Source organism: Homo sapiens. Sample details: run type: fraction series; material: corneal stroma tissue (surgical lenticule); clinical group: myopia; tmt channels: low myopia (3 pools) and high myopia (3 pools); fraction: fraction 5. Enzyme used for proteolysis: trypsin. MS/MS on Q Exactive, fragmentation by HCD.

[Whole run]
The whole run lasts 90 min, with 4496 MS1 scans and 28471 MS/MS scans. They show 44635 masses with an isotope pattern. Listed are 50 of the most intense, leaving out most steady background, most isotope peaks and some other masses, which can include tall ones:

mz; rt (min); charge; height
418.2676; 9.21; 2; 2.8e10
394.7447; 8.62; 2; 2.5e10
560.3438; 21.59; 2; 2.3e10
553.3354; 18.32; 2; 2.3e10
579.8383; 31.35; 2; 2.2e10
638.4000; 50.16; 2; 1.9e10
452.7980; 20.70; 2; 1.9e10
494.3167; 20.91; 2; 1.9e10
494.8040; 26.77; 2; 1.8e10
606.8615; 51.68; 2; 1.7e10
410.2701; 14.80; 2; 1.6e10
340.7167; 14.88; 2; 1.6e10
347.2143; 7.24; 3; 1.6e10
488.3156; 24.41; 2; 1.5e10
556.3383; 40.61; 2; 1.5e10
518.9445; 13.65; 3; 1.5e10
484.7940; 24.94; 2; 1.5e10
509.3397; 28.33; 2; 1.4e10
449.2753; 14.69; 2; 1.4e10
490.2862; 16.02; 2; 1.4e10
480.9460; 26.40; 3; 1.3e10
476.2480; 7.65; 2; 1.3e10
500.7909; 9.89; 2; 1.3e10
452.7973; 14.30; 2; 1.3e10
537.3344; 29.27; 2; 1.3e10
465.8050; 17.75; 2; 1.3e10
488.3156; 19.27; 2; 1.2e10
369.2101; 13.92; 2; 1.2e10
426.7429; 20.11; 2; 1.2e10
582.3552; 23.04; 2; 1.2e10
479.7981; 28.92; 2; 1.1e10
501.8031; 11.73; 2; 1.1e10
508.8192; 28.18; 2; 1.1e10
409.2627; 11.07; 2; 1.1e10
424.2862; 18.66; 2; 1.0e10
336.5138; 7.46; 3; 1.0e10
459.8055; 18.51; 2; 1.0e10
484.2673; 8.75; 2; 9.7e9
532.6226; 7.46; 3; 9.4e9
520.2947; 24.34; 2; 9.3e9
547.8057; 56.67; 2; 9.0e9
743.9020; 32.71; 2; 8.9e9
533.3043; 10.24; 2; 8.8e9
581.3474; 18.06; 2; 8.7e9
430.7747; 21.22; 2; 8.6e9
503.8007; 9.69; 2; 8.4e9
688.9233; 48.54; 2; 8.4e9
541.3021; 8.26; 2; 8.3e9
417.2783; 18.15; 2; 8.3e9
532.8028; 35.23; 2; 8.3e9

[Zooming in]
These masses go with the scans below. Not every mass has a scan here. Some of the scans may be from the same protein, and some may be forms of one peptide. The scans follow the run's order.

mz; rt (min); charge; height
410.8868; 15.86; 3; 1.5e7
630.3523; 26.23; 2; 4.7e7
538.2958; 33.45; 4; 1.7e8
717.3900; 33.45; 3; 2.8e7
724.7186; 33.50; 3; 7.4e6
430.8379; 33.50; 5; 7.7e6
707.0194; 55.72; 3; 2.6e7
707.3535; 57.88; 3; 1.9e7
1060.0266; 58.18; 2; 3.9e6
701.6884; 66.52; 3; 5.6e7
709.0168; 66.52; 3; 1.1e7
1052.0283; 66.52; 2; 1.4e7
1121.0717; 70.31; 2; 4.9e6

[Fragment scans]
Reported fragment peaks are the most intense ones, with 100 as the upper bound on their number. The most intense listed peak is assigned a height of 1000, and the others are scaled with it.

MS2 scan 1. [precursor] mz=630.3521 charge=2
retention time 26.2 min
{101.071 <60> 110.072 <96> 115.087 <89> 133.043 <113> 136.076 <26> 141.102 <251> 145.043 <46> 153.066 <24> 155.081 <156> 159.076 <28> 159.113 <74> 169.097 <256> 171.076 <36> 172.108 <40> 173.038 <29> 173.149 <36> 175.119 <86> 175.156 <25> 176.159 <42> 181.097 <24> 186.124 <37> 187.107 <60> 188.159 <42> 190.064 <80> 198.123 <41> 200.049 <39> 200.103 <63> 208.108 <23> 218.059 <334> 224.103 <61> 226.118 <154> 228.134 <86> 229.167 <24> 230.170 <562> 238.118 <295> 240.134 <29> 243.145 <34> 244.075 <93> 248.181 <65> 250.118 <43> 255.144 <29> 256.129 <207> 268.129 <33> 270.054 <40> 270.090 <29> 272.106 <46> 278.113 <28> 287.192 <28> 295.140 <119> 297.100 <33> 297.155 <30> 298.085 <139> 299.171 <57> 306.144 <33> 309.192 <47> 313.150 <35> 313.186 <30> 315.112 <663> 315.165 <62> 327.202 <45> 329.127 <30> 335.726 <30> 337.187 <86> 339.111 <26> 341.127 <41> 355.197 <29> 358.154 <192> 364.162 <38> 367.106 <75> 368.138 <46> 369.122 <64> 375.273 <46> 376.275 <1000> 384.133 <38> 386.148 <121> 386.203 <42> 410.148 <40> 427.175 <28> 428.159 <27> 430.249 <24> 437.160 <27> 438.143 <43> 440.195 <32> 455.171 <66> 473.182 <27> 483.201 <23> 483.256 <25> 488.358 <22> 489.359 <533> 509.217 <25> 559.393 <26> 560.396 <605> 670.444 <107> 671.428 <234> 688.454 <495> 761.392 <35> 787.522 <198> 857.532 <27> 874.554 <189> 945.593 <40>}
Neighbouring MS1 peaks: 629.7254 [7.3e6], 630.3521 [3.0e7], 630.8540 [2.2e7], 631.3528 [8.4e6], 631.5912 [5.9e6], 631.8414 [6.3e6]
What each peak is: [(376.28, "y_1 +K[TMT6plex]"), (489.36, "y_2 +I"), (560.40, "y_3 +A"), (688.45, "y_4 +Q"), (787.52, "y_5 +V"), (874.55, "y_6 +S"), (945.59, "y_7 +A"), (218.06, "b_2 +C[Carbamidomethyl]G"), (315.11, "b_3 +P"), (386.15, "b_4 +A"), (473.18, "b_5 +S"), (670.44, "y_4-18"), (671.43, "y_4-17"), (857.53, "y_6-17"), (200.05, "b_2-18"), (297.10, "b_3-18"), (368.14, "b_4-18"), (455.17, "b_5-18"), (133.04, "a_1"), (190.06, "a_2"), (358.15, "a_4"), (141.10, "int. PA-28"), (155.08, "int. GP"), (159.08, "int. AS"), (159.11, "int. SV-28"), (169.10, "int. PA"), (172.11, "int. QA-28"), (187.11, "int. SV"), (200.10, "int. QA"), (226.12, "int. GPA"), (228.13, "int. VQ"), (238.12, "int. PAS-18"), (256.13, "int. PAS"), (297.16, "int. SVQ-18"), (299.17, "int. VQA"), (313.15, "int. GPAS"), (313.19, "int. QAI"), (315.17, "int. SVQ"), (355.20, "int. PASV"), (386.20, "int. ASVQ"), (483.26, "int. PASVQ"), (101.07, "imm(Q)"), (230.17, "cleaved tag")]
Peptide: C[Carbamidomethyl]GPASVQAIK[TMT6plex] [very strong]

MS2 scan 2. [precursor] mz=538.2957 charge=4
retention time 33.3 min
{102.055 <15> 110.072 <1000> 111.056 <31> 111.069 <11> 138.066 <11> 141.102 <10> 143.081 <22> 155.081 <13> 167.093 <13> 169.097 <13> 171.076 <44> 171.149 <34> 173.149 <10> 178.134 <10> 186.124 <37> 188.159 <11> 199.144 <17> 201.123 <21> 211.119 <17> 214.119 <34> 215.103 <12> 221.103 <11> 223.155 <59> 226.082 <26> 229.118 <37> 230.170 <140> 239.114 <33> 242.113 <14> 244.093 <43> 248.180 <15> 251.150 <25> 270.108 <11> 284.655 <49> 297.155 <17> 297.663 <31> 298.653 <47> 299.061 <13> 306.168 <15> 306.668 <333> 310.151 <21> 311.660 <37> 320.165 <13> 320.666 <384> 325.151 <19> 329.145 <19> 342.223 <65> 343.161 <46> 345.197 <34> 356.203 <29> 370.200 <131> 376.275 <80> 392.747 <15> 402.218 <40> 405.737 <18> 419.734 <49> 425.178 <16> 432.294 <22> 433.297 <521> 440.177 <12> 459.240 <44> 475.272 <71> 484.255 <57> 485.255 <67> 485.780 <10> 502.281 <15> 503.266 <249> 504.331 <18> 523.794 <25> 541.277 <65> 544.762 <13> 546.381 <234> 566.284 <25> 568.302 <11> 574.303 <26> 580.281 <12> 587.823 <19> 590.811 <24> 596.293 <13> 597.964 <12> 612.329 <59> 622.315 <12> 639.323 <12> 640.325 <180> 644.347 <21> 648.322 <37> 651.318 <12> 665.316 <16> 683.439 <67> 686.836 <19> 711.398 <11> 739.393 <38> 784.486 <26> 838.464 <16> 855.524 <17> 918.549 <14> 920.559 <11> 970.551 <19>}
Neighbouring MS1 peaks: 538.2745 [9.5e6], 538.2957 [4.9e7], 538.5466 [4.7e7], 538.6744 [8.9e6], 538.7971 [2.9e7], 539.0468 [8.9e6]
What each peak is: [(376.28, "y_1 +K[TMT6plex]"), (433.30, "y_2 +G"), (546.38, "y_3 +I"), (683.44, "y_4 +H"), (342.22, "y_4^2"), (784.49, "y_5 +T"), (392.75, "y_5^2"), (855.52, "y_6 +A"), (970.55, "y_7 +D"), (485.78, "y_7^2"), (345.20, "b_1 +[TMT6plex]-D"), (402.22, "b_2 +G"), (503.27, "b_3 +T"), (640.33, "b_4 +H"), (320.67, "b_4^2"), (739.39, "b_5 +V"), (370.20, "b_5^2"), (838.46, "b_6 +V"), (419.73, "b_6^2"), (484.26, "b_7^2 +E"), (541.28, "b_8^2 +N"), (590.81, "b_9^2 +V"), (648.32, "b_10^2 +D"), (485.26, "b_3-18"), (622.32, "b_4-18"), (311.66, "b_4-18^2"), (639.32, "b_10-18^2"), (475.27, "a_3"), (612.33, "a_4"), (711.40, "a_5"), (171.15, "int. VV-28"), (186.12, "int. NV-28"), (199.14, "int. VV"), (201.12, "int. VE-28"), (211.12, "int. TH-28"), (214.12, "int. NV"), (215.10, "int. VD"), (221.10, "int. TH-18"), (223.16, "int. HI-28"), (226.08, "int. EN-18"), (229.12, "int. VE"), (239.11, "int. TH"), (244.09, "int. EN"), (251.15, "int. HI"), (310.15, "int. ATH"), (325.15, "int. VEN-18"), (329.15, "int. NVD"), (343.16, "int. VEN"), (425.18, "int. DATH"), (102.06, "imm(E)"), (110.07, "imm(H)"), (230.17, "cleaved tag")]
Peptide: [TMT6plex]-DGTHVVENVDATHIGK[TMT6plex] [very strong]

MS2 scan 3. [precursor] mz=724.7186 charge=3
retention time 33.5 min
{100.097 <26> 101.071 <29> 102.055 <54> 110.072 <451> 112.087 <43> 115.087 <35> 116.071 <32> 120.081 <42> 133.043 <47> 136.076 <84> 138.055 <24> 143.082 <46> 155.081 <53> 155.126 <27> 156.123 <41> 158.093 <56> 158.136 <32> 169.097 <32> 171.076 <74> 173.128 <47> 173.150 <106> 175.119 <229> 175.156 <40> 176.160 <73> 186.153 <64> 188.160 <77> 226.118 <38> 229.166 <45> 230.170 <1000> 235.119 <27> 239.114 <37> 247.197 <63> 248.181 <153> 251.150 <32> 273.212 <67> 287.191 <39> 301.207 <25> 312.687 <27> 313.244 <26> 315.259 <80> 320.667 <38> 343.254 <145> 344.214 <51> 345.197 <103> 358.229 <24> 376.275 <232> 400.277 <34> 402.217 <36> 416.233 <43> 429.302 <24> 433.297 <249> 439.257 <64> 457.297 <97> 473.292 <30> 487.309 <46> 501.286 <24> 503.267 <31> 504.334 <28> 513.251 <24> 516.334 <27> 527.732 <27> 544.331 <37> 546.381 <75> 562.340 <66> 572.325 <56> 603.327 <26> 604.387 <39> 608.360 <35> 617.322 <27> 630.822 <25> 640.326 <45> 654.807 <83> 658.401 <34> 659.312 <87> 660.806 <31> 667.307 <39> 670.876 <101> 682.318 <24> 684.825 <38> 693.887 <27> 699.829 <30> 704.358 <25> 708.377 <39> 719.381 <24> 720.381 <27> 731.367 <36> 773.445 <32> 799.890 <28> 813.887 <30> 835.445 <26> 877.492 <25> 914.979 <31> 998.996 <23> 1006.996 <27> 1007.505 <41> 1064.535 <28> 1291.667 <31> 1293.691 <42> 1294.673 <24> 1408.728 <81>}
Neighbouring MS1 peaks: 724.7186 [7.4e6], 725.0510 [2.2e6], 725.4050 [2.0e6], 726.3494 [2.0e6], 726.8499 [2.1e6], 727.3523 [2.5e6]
Against scan 2, this peptide measures about 21.98 Da heavier. Shared peaks include that scan's b_1, b_2, b_3, b_4, b_4^2, y_1, y_2 and y_3. Moved by the same mass, divided by the ion's charge: scan 2's b_10^2 to 659.31.
What each peak is: [(376.28, "y_1 +K[TMT6plex]"), (433.30, "y_2 +G"), (546.38, "y_3 +I"), (603.33, "y_9^2"), (835.45, "y_13^2"), (345.20, "b_1 +[TMT6plex]-D"), (402.22, "b_2 +G"), (503.27, "b_3 +T"), (640.33, "b_4 +H"), (320.67, "b_4^2"), (659.31, "b_10^2"), (813.89, "b_13^2 +ATH"), (708.38, "y_11-18^2"), (102.06, "imm(E)"), (110.07, "imm(H)"), (230.17, "cleaved tag")]
Peptide: [TMT6plex]-DGTHVVENVDATHIGK[TMT6plex] with a sodium ion in place of a proton (+21.982 Da); the site is not settled [strong]

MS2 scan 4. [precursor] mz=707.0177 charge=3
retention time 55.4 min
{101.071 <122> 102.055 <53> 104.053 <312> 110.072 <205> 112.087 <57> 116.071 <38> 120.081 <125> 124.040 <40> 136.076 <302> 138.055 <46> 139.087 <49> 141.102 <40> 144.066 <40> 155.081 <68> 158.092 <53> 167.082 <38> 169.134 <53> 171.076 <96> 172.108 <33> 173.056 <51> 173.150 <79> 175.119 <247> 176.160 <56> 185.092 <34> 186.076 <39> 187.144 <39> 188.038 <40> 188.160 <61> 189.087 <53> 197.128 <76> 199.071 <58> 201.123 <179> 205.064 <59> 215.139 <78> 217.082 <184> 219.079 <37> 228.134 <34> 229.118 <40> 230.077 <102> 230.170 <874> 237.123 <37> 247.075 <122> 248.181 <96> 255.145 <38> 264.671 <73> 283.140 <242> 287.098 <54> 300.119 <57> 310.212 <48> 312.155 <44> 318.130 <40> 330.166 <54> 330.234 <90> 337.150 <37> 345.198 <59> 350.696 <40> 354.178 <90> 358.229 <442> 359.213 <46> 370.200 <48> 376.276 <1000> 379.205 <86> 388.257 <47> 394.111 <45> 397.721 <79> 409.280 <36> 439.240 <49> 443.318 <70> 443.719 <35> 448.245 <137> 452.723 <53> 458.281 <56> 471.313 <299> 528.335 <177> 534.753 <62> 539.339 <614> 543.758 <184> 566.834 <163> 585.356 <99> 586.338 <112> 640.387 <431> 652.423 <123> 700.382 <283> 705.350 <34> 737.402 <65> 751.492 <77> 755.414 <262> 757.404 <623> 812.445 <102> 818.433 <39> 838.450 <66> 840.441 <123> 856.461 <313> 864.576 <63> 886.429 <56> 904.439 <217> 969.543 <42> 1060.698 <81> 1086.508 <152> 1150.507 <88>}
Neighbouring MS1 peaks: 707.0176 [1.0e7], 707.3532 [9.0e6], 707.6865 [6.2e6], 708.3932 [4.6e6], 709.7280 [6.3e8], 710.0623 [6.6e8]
What each peak is: [(376.28, "y_1 +K[TMT6plex]"), (539.34, "y_2 +Y"), (640.39, "y_3 +T"), (755.41, "y_4 +D"), (856.46, "y_5 +T"), (969.54, "y_6 +I"), (358.23, "b_1 +[TMT6plex]-Q"), (471.31, "b_2 +I"), (528.34, "b_3 +G"), (585.36, "b_4 +G"), (700.38, "b_5 +D"), (757.40, "b_6 +G"), (904.44, "b_7 +M[Oxidation]"), (1150.51, "b_9 +MD"), (737.40, "y_4-18"), (838.45, "y_5-18"), (840.44, "b_7-64"), (886.43, "b_7-18"), (1086.51, "b_9-64"), (330.23, "a_1"), (443.32, "a_2"), (173.06, "int. GD"), (187.14, "int. IT-28"), (189.09, "int. TD-28"), (197.13, "int. IT-18"), (199.07, "int. TD-18"), (201.12, "int. DI-28"), (205.06, "int. GM[Oxidation]"), (215.14, "int. IT"), (217.08, "int. TD"), (219.08, "int. MD-28"), (228.13, "int. IGG"), (229.12, "int. DI"), (230.08, "int. GGD"), (247.08, "int. MD"), (287.10, "int. GGDG"), (300.12, "int. TDT-18"), (312.16, "int. DIT-18"), (318.13, "int. TDT"), (330.17, "int. DIT"), (394.11, "int. M[Oxidation]MD"), (101.07, "imm(Q)"), (104.05, "imm(M)"), (136.08, "imm(Y)"), (230.17, "cleaved tag")]
Peptide: [TMT6plex]-QIGGDGM[Oxidation]MDITDTYK[TMT6plex] [very strong]

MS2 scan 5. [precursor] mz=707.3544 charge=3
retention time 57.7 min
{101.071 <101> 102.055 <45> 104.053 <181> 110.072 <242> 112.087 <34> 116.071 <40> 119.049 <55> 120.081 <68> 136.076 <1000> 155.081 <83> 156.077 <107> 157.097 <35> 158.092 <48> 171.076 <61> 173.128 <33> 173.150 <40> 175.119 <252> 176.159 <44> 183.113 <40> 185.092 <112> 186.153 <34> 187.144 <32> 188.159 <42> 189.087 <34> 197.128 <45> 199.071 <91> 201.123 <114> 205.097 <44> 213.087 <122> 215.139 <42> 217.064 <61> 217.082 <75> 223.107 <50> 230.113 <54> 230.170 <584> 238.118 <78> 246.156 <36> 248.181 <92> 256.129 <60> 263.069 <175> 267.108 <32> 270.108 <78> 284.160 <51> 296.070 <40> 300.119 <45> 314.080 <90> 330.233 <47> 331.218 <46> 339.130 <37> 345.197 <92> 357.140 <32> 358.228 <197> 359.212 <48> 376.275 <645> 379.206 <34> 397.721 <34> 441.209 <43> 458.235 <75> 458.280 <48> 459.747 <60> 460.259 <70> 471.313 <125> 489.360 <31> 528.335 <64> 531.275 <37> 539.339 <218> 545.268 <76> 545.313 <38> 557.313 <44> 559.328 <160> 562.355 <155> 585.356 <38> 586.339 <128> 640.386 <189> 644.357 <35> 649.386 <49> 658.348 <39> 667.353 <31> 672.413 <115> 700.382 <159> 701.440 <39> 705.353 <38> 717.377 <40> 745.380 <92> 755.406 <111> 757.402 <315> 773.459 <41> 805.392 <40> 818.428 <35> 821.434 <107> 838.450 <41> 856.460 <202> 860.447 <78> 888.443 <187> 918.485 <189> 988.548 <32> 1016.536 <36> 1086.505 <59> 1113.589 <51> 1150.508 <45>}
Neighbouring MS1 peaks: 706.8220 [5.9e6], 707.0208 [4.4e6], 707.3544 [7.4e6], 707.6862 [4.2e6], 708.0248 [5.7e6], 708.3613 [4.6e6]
What each peak is: [(376.28, "y_1 +K[TMT6plex]"), (539.34, "y_2 +Y"), (640.39, "y_3 +T"), (755.41, "y_4 +D"), (856.46, "y_5 +T"), (358.23, "b_1 +[TMT6plex]-Q"), (471.31, "b_2 +I"), (528.34, "b_3 +G"), (585.36, "b_4 +G"), (700.38, "b_5 +D"), (757.40, "b_6 +G"), (888.44, "b_7 +M"), (1150.51, "b_9 +M[Oxidation]D"), (838.45, "y_5-18"), (1086.51, "b_9-64"), (330.23, "a_1"), (860.45, "a_7"), (101.07, "imm(Q)"), (104.05, "imm(M)"), (136.08, "imm(Y)"), (230.17, "cleaved tag")]
Peptide: [TMT6plex]-QIGGDGMM[Oxidation]DITDTYK[TMT6plex] at M+1 [strong]

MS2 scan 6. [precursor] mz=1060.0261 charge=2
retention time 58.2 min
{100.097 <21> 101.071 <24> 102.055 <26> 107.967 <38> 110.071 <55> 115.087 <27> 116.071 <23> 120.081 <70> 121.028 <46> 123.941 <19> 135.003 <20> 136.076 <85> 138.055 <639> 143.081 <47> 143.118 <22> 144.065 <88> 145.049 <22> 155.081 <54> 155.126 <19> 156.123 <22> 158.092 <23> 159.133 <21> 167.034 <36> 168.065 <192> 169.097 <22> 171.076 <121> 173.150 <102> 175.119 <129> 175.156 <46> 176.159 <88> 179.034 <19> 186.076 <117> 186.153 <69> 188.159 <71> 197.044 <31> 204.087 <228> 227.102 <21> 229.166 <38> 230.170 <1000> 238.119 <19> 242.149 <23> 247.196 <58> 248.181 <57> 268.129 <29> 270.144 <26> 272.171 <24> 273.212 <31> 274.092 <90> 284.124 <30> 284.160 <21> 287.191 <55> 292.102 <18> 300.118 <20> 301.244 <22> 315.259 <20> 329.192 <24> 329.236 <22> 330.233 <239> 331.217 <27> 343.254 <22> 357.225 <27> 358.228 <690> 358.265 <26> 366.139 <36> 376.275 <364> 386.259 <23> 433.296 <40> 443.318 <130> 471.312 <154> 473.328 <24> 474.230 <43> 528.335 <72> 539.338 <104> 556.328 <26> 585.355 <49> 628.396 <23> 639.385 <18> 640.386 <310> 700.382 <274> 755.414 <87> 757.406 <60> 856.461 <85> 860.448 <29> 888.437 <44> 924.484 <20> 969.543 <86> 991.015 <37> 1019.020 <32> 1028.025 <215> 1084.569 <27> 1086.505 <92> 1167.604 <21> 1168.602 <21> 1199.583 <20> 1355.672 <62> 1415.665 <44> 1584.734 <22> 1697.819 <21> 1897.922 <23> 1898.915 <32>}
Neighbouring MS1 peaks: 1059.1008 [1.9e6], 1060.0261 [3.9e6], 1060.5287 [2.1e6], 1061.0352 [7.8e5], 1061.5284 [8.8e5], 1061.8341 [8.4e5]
Same neutral mass as scan 4, at another charge, but 3 min later. A modification may sit on another residue here, which would move the fragments between the two sites. Recurring here: scan 4's b_5, b_6, y_1, y_2, y_3, y_4, y_5 and y_6.
What each peak is: [(376.28, "y_1 +K[TMT6plex]"), (539.34, "y_2 +Y"), (640.39, "y_3 +T"), (755.41, "y_4 +D"), (856.46, "y_5 +T"), (969.54, "y_6 +I"), (1084.57, "y_7 +D"), (358.23, "b_1 +[TMT6plex]-Q"), (471.31, "b_2 +I"), (528.34, "b_3 +G"), (585.36, "b_4 +G"), (700.38, "b_5 +D"), (757.41, "b_6 +G"), (888.44, "b_7 +M"), (358.27, "y_1-18"), (1167.60, "y_8-64"), (1355.67, "y_10-64"), (1584.73, "y_13-64"), (1697.82, "y_14-64"), (1086.51, "b_9-64"), (1199.58, "b_10-64"), (1415.67, "b_12-64"), (330.23, "a_1"), (443.32, "a_2"), (860.45, "a_7"), (1028.03, "precursor-64^2"), (101.07, "imm(Q)"), (136.08, "imm(Y)"), (230.17, "cleaved tag"), (1168.60, "y_8-64 iso1")]
Peptide: [TMT6plex]-QIGGDGMM[Oxidation]DITDTYK[TMT6plex] [strong]

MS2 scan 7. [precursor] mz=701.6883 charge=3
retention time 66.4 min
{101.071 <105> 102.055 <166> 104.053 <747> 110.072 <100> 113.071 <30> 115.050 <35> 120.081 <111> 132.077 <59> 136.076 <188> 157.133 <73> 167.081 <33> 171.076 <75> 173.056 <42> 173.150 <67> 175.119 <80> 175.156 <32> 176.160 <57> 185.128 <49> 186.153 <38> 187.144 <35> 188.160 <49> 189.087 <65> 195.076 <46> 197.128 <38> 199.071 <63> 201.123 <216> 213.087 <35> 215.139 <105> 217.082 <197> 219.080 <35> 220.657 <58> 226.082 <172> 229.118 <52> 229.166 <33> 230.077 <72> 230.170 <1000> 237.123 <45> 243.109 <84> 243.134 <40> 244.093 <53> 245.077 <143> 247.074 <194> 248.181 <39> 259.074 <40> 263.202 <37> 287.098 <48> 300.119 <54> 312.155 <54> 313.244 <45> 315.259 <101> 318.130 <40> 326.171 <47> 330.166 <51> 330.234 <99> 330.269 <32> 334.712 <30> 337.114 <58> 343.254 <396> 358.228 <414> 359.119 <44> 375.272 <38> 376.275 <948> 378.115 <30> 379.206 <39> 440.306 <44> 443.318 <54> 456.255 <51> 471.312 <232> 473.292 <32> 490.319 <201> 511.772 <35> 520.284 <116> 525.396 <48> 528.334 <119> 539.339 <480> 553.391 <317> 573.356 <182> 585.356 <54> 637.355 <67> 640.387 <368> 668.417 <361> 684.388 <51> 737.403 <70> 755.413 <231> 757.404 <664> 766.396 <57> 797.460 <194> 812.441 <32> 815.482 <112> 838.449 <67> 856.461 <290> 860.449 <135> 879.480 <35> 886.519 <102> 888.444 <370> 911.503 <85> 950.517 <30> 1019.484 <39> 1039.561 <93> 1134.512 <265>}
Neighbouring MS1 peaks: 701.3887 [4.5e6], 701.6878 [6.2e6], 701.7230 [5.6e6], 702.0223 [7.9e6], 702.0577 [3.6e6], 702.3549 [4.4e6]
Against scan 4, this peptide measures about 15.99 Da lighter. The peaks in common include that scan's b_3, b_4, b_6, y_1, y_2, y_3, y_4 and y_5. Shifted by that mass: scan 4's b_7 to 888.44, b_9 to 1134.51.
What each peak is: [(376.28, "y_1 +K[TMT6plex]"), (539.34, "y_2 +Y"), (640.39, "y_3 +T"), (755.41, "y_4 +D"), (856.46, "y_5 +T"), (358.23, "b_1 +[TMT6plex]-Q"), (471.31, "b_2 +I"), (528.33, "b_3 +G"), (585.36, "b_4 +G"), (757.40, "b_6 +DG"), (888.44, "b_7 +M"), (1019.48, "b_8 +M"), (1134.51, "b_9 +D"), (737.40, "y_4-18"), (838.45, "y_5-18"), (330.23, "a_1"), (443.32, "a_2"), (860.45, "a_7"), (115.05, "int. GG"), (173.06, "int. GD"), (187.14, "int. IT-28"), (189.09, "int. TD-28"), (197.13, "int. IT-18"), (199.07, "int. TD-18"), (201.12, "int. DI-28"), (215.14, "int. IT"), (217.08, "int. TD"), (219.08, "int. MD-28"), (229.12, "int. DI"), (230.08, "int. GGD"), (247.07, "int. MD"), (287.10, "int. GGDG"), (300.12, "int. TDT-18"), (312.16, "int. DIT-18"), (318.13, "int. TDT"), (330.17, "int. DIT"), (378.12, "int. MMD"), (101.07, "imm(Q)"), (104.05, "imm(M)"), (136.08, "imm(Y)"), (230.17, "cleaved tag")]
Peptide: [TMT6plex]-QIGGDGMMDITDTYK[TMT6plex] [very strong]

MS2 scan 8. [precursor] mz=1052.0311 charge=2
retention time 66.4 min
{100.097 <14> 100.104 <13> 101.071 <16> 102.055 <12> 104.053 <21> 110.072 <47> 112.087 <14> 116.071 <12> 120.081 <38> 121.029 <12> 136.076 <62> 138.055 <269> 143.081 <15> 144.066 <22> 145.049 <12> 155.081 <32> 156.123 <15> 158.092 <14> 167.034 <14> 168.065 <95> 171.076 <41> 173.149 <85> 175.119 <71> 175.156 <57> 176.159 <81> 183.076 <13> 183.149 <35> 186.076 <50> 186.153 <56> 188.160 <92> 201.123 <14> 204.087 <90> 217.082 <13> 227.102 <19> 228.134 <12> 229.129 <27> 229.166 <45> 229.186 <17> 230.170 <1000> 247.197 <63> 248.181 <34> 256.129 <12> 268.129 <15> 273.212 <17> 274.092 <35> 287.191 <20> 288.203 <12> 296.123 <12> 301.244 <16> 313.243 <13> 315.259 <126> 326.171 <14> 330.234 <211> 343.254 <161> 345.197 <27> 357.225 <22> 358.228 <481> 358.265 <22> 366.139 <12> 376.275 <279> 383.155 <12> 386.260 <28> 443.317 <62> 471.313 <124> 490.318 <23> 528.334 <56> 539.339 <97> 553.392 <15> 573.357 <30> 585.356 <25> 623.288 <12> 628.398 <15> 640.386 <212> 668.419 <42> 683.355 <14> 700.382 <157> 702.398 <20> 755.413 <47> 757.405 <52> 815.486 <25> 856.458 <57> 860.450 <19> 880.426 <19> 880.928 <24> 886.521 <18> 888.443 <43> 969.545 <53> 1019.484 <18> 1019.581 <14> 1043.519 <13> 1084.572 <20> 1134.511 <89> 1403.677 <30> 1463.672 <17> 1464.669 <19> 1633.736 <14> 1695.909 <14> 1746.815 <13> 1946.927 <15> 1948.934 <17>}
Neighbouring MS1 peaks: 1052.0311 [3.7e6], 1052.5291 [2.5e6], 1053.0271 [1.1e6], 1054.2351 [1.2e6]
Same neutral mass as scan 7, at another charge and at about the same time. Recurring here: that scan's b_7, b_8, b_9, y_1, y_2, y_3, y_4 and y_5.
What each peak is: [(376.28, "y_1 +K[TMT6plex]"), (539.34, "y_2 +Y"), (640.39, "y_3 +T"), (755.41, "y_4 +D"), (856.46, "y_5 +T"), (969.55, "y_6 +I"), (1084.57, "y_7 +D"), (1403.68, "y_10 +GMM"), (358.23, "b_1 +[TMT6plex]-Q"), (471.31, "b_2 +I"), (528.33, "b_3 +G"), (585.36, "b_4 +G"), (700.38, "b_5 +D"), (757.41, "b_6 +G"), (888.44, "b_7 +M"), (1019.48, "b_8 +M"), (1134.51, "b_9 +D"), (1463.67, "b_12 +ITD"), (358.27, "y_1-18"), (683.36, "b_5-17"), (330.23, "a_1"), (443.32, "a_2"), (860.45, "a_7"), (1043.52, "precursor-17^2"), (228.13, "int. IGG"), (101.07, "imm(Q)"), (104.05, "imm(M)"), (136.08, "imm(Y)"), (230.17, "cleaved tag"), (1464.67, "b_12 iso1")]
Peptide: [TMT6plex]-QIGGDGMMDITDTYK[TMT6plex] [very strong]

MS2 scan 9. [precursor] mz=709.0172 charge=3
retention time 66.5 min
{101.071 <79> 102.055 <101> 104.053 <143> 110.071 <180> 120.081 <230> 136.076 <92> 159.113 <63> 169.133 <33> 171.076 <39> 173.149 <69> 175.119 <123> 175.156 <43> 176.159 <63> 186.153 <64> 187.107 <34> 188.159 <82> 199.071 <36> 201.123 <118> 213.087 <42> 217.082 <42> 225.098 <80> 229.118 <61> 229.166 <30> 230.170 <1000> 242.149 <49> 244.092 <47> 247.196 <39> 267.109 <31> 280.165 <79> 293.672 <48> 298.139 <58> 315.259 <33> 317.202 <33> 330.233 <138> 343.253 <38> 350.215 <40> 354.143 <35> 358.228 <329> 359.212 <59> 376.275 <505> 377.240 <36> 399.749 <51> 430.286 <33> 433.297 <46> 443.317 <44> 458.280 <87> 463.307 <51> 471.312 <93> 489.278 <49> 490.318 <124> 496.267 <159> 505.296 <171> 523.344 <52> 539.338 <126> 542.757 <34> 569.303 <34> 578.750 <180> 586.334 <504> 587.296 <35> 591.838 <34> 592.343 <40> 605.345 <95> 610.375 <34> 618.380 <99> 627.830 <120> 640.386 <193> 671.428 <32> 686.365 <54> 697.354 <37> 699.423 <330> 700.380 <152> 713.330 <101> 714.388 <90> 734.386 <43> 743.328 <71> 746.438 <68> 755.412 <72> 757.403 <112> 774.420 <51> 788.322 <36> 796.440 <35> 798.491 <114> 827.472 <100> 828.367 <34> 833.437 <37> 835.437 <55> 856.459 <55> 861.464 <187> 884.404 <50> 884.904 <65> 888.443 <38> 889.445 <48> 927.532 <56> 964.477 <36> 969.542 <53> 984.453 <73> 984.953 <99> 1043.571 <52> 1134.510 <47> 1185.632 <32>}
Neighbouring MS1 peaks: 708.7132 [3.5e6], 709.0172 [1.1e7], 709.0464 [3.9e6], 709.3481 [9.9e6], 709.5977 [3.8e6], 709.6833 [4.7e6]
Relative to scan 8, the neutral mass is about 21.98 Da heavier. Recurring here: that scan's b_6, b_7, y_1, y_2, y_3, y_4, y_5 and y_6.
What each peak is: [(376.28, "y_1 +K[TMT6plex]"), (539.34, "y_2 +Y"), (640.39, "y_3 +T"), (755.41, "y_4 +D"), (856.46, "y_5 +T"), (969.54, "y_6 +I"), (713.33, "y_10^2"), (884.40, "y_14^2"), (358.23, "b_1 +[TMT6plex]-Q"), (471.31, "b_2 +I"), (700.38, "b_5 +GGD"), (757.40, "b_6 +G"), (888.44, "b_7 +M"), (330.23, "a_1"), (443.32, "a_2"), (101.07, "imm(Q)"), (104.05, "imm(M)"), (136.08, "imm(Y)"), (230.17, "cleaved tag"), (884.90, "y_14^2 iso1")]
Peptide: [TMT6plex]-QIGGDGMMDITDTYK[TMT6plex] and a sodium ion in place of a proton (+21.982 Da), position not fixed by the fragments [strong]

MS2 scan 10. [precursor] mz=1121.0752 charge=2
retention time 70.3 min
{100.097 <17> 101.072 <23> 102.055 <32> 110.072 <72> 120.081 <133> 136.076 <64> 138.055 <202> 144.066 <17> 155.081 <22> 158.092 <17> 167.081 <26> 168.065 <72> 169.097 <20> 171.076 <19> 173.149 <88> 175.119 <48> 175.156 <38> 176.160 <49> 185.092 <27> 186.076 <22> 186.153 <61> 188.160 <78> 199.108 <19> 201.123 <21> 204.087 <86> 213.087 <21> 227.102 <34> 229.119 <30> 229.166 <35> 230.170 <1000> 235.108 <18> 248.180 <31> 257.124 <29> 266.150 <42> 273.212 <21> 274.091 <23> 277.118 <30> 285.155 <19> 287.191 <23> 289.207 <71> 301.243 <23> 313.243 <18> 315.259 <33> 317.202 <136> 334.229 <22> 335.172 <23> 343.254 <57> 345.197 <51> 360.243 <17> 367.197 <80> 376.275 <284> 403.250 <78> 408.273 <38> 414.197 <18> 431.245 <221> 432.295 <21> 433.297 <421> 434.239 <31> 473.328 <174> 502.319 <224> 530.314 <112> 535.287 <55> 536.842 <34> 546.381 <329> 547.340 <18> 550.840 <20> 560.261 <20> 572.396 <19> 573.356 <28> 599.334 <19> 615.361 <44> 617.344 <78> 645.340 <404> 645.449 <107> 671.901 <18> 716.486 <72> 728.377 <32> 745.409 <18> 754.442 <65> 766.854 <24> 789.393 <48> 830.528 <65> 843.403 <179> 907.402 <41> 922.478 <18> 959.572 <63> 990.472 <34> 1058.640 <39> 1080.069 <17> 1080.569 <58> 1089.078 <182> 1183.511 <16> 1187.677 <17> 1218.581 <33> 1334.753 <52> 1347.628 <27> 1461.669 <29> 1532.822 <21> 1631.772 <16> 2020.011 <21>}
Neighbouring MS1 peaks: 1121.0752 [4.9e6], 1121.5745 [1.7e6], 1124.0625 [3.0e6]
What each peak is: [(376.28, "y_1 +K[TMT6plex]"), (433.30, "y_2 +G"), (546.38, "y_3 +L"), (645.45, "y_4 +V"), (716.49, "y_5 +A"), (830.53, "y_6 +N"), (959.57, "y_7 +E"), (1058.64, "y_8 +V"), (1187.68, "y_9 +E"), (1334.75, "y_10 +F"), (317.20, "b_1 +[TMT6plex]-S"), (431.25, "b_2 +N"), (530.31, "b_3 +V"), (645.34, "b_4 +D"), (907.40, "b_6 +M[Oxidation]D"), (1183.51, "b_8 +FE"), (1532.82, "y_12-64"), (728.38, "b_5-64"), (843.40, "b_6-64"), (990.47, "b_7-64"), (1218.58, "b_9-64"), (1347.63, "b_10-64"), (1461.67, "b_11-64"), (1631.77, "b_13-64"), (289.21, "a_1"), (403.25, "a_2"), (502.32, "a_3"), (617.34, "a_4"), (1089.08, "precursor-64^2"), (201.12, "int. EV-28"), (229.12, "int. EV"), (277.12, "int. FE"), (285.16, "int. NAV"), (414.20, "int. VENA"), (102.06, "imm(E)"), (120.08, "imm(F)"), (230.17, "cleaved tag")]
Peptide: [TMT6plex]-SNVDM[Oxidation]DFEVENAVLGK[TMT6plex] [very strong]

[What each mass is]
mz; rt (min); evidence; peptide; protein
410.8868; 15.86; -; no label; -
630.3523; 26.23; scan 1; C[Carbamidomethyl]GPASVQAIK[TMT6plex]; F13A1
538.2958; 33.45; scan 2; [TMT6plex]-DGTHVVENVDATHIGK[TMT6plex]; F13A1
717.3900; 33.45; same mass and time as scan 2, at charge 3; [TMT6plex]-DGTHVVENVDATHIGK[TMT6plex]; F13A1
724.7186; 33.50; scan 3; [TMT6plex]-DGTHVVENVDATHIGK[TMT6plex] plus a sodium ion in place of a proton (+21.982 Da), site not determined; F13A1
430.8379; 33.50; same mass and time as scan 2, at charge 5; [TMT6plex]-DGTHVVENVDATHIGK[TMT6plex]; F13A1
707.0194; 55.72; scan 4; [TMT6plex]-QIGGDGM[Oxidation]MDITDTYK[TMT6plex]; F13A1
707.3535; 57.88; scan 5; [TMT6plex]-QIGGDGMM[Oxidation]DITDTYK[TMT6plex] at M+1; F13A1
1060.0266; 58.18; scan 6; [TMT6plex]-QIGGDGMM[Oxidation]DITDTYK[TMT6plex]; F13A1
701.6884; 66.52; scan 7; [TMT6plex]-QIGGDGMMDITDTYK[TMT6plex]; F13A1
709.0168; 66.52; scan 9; [TMT6plex]-QIGGDGMMDITDTYK[TMT6plex] plus a sodium ion in place of a proton (+21.982 Da), site not determined; F13A1
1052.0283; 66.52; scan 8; [TMT6plex]-QIGGDGMMDITDTYK[TMT6plex]; F13A1
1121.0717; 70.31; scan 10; [TMT6plex]-SNVDM[Oxidation]DFEVENAVLGK[TMT6plex]; F13A1

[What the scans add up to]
- Scans 1, 2, 3, 4, 5, 6, 7, 8, 9 and 10: 4 peptides of Coagulation factor XIII A chain (F13A1, P00488). These scans cover residues 410-419, 448-463, 469-483 and 517-532 of its 732 residues.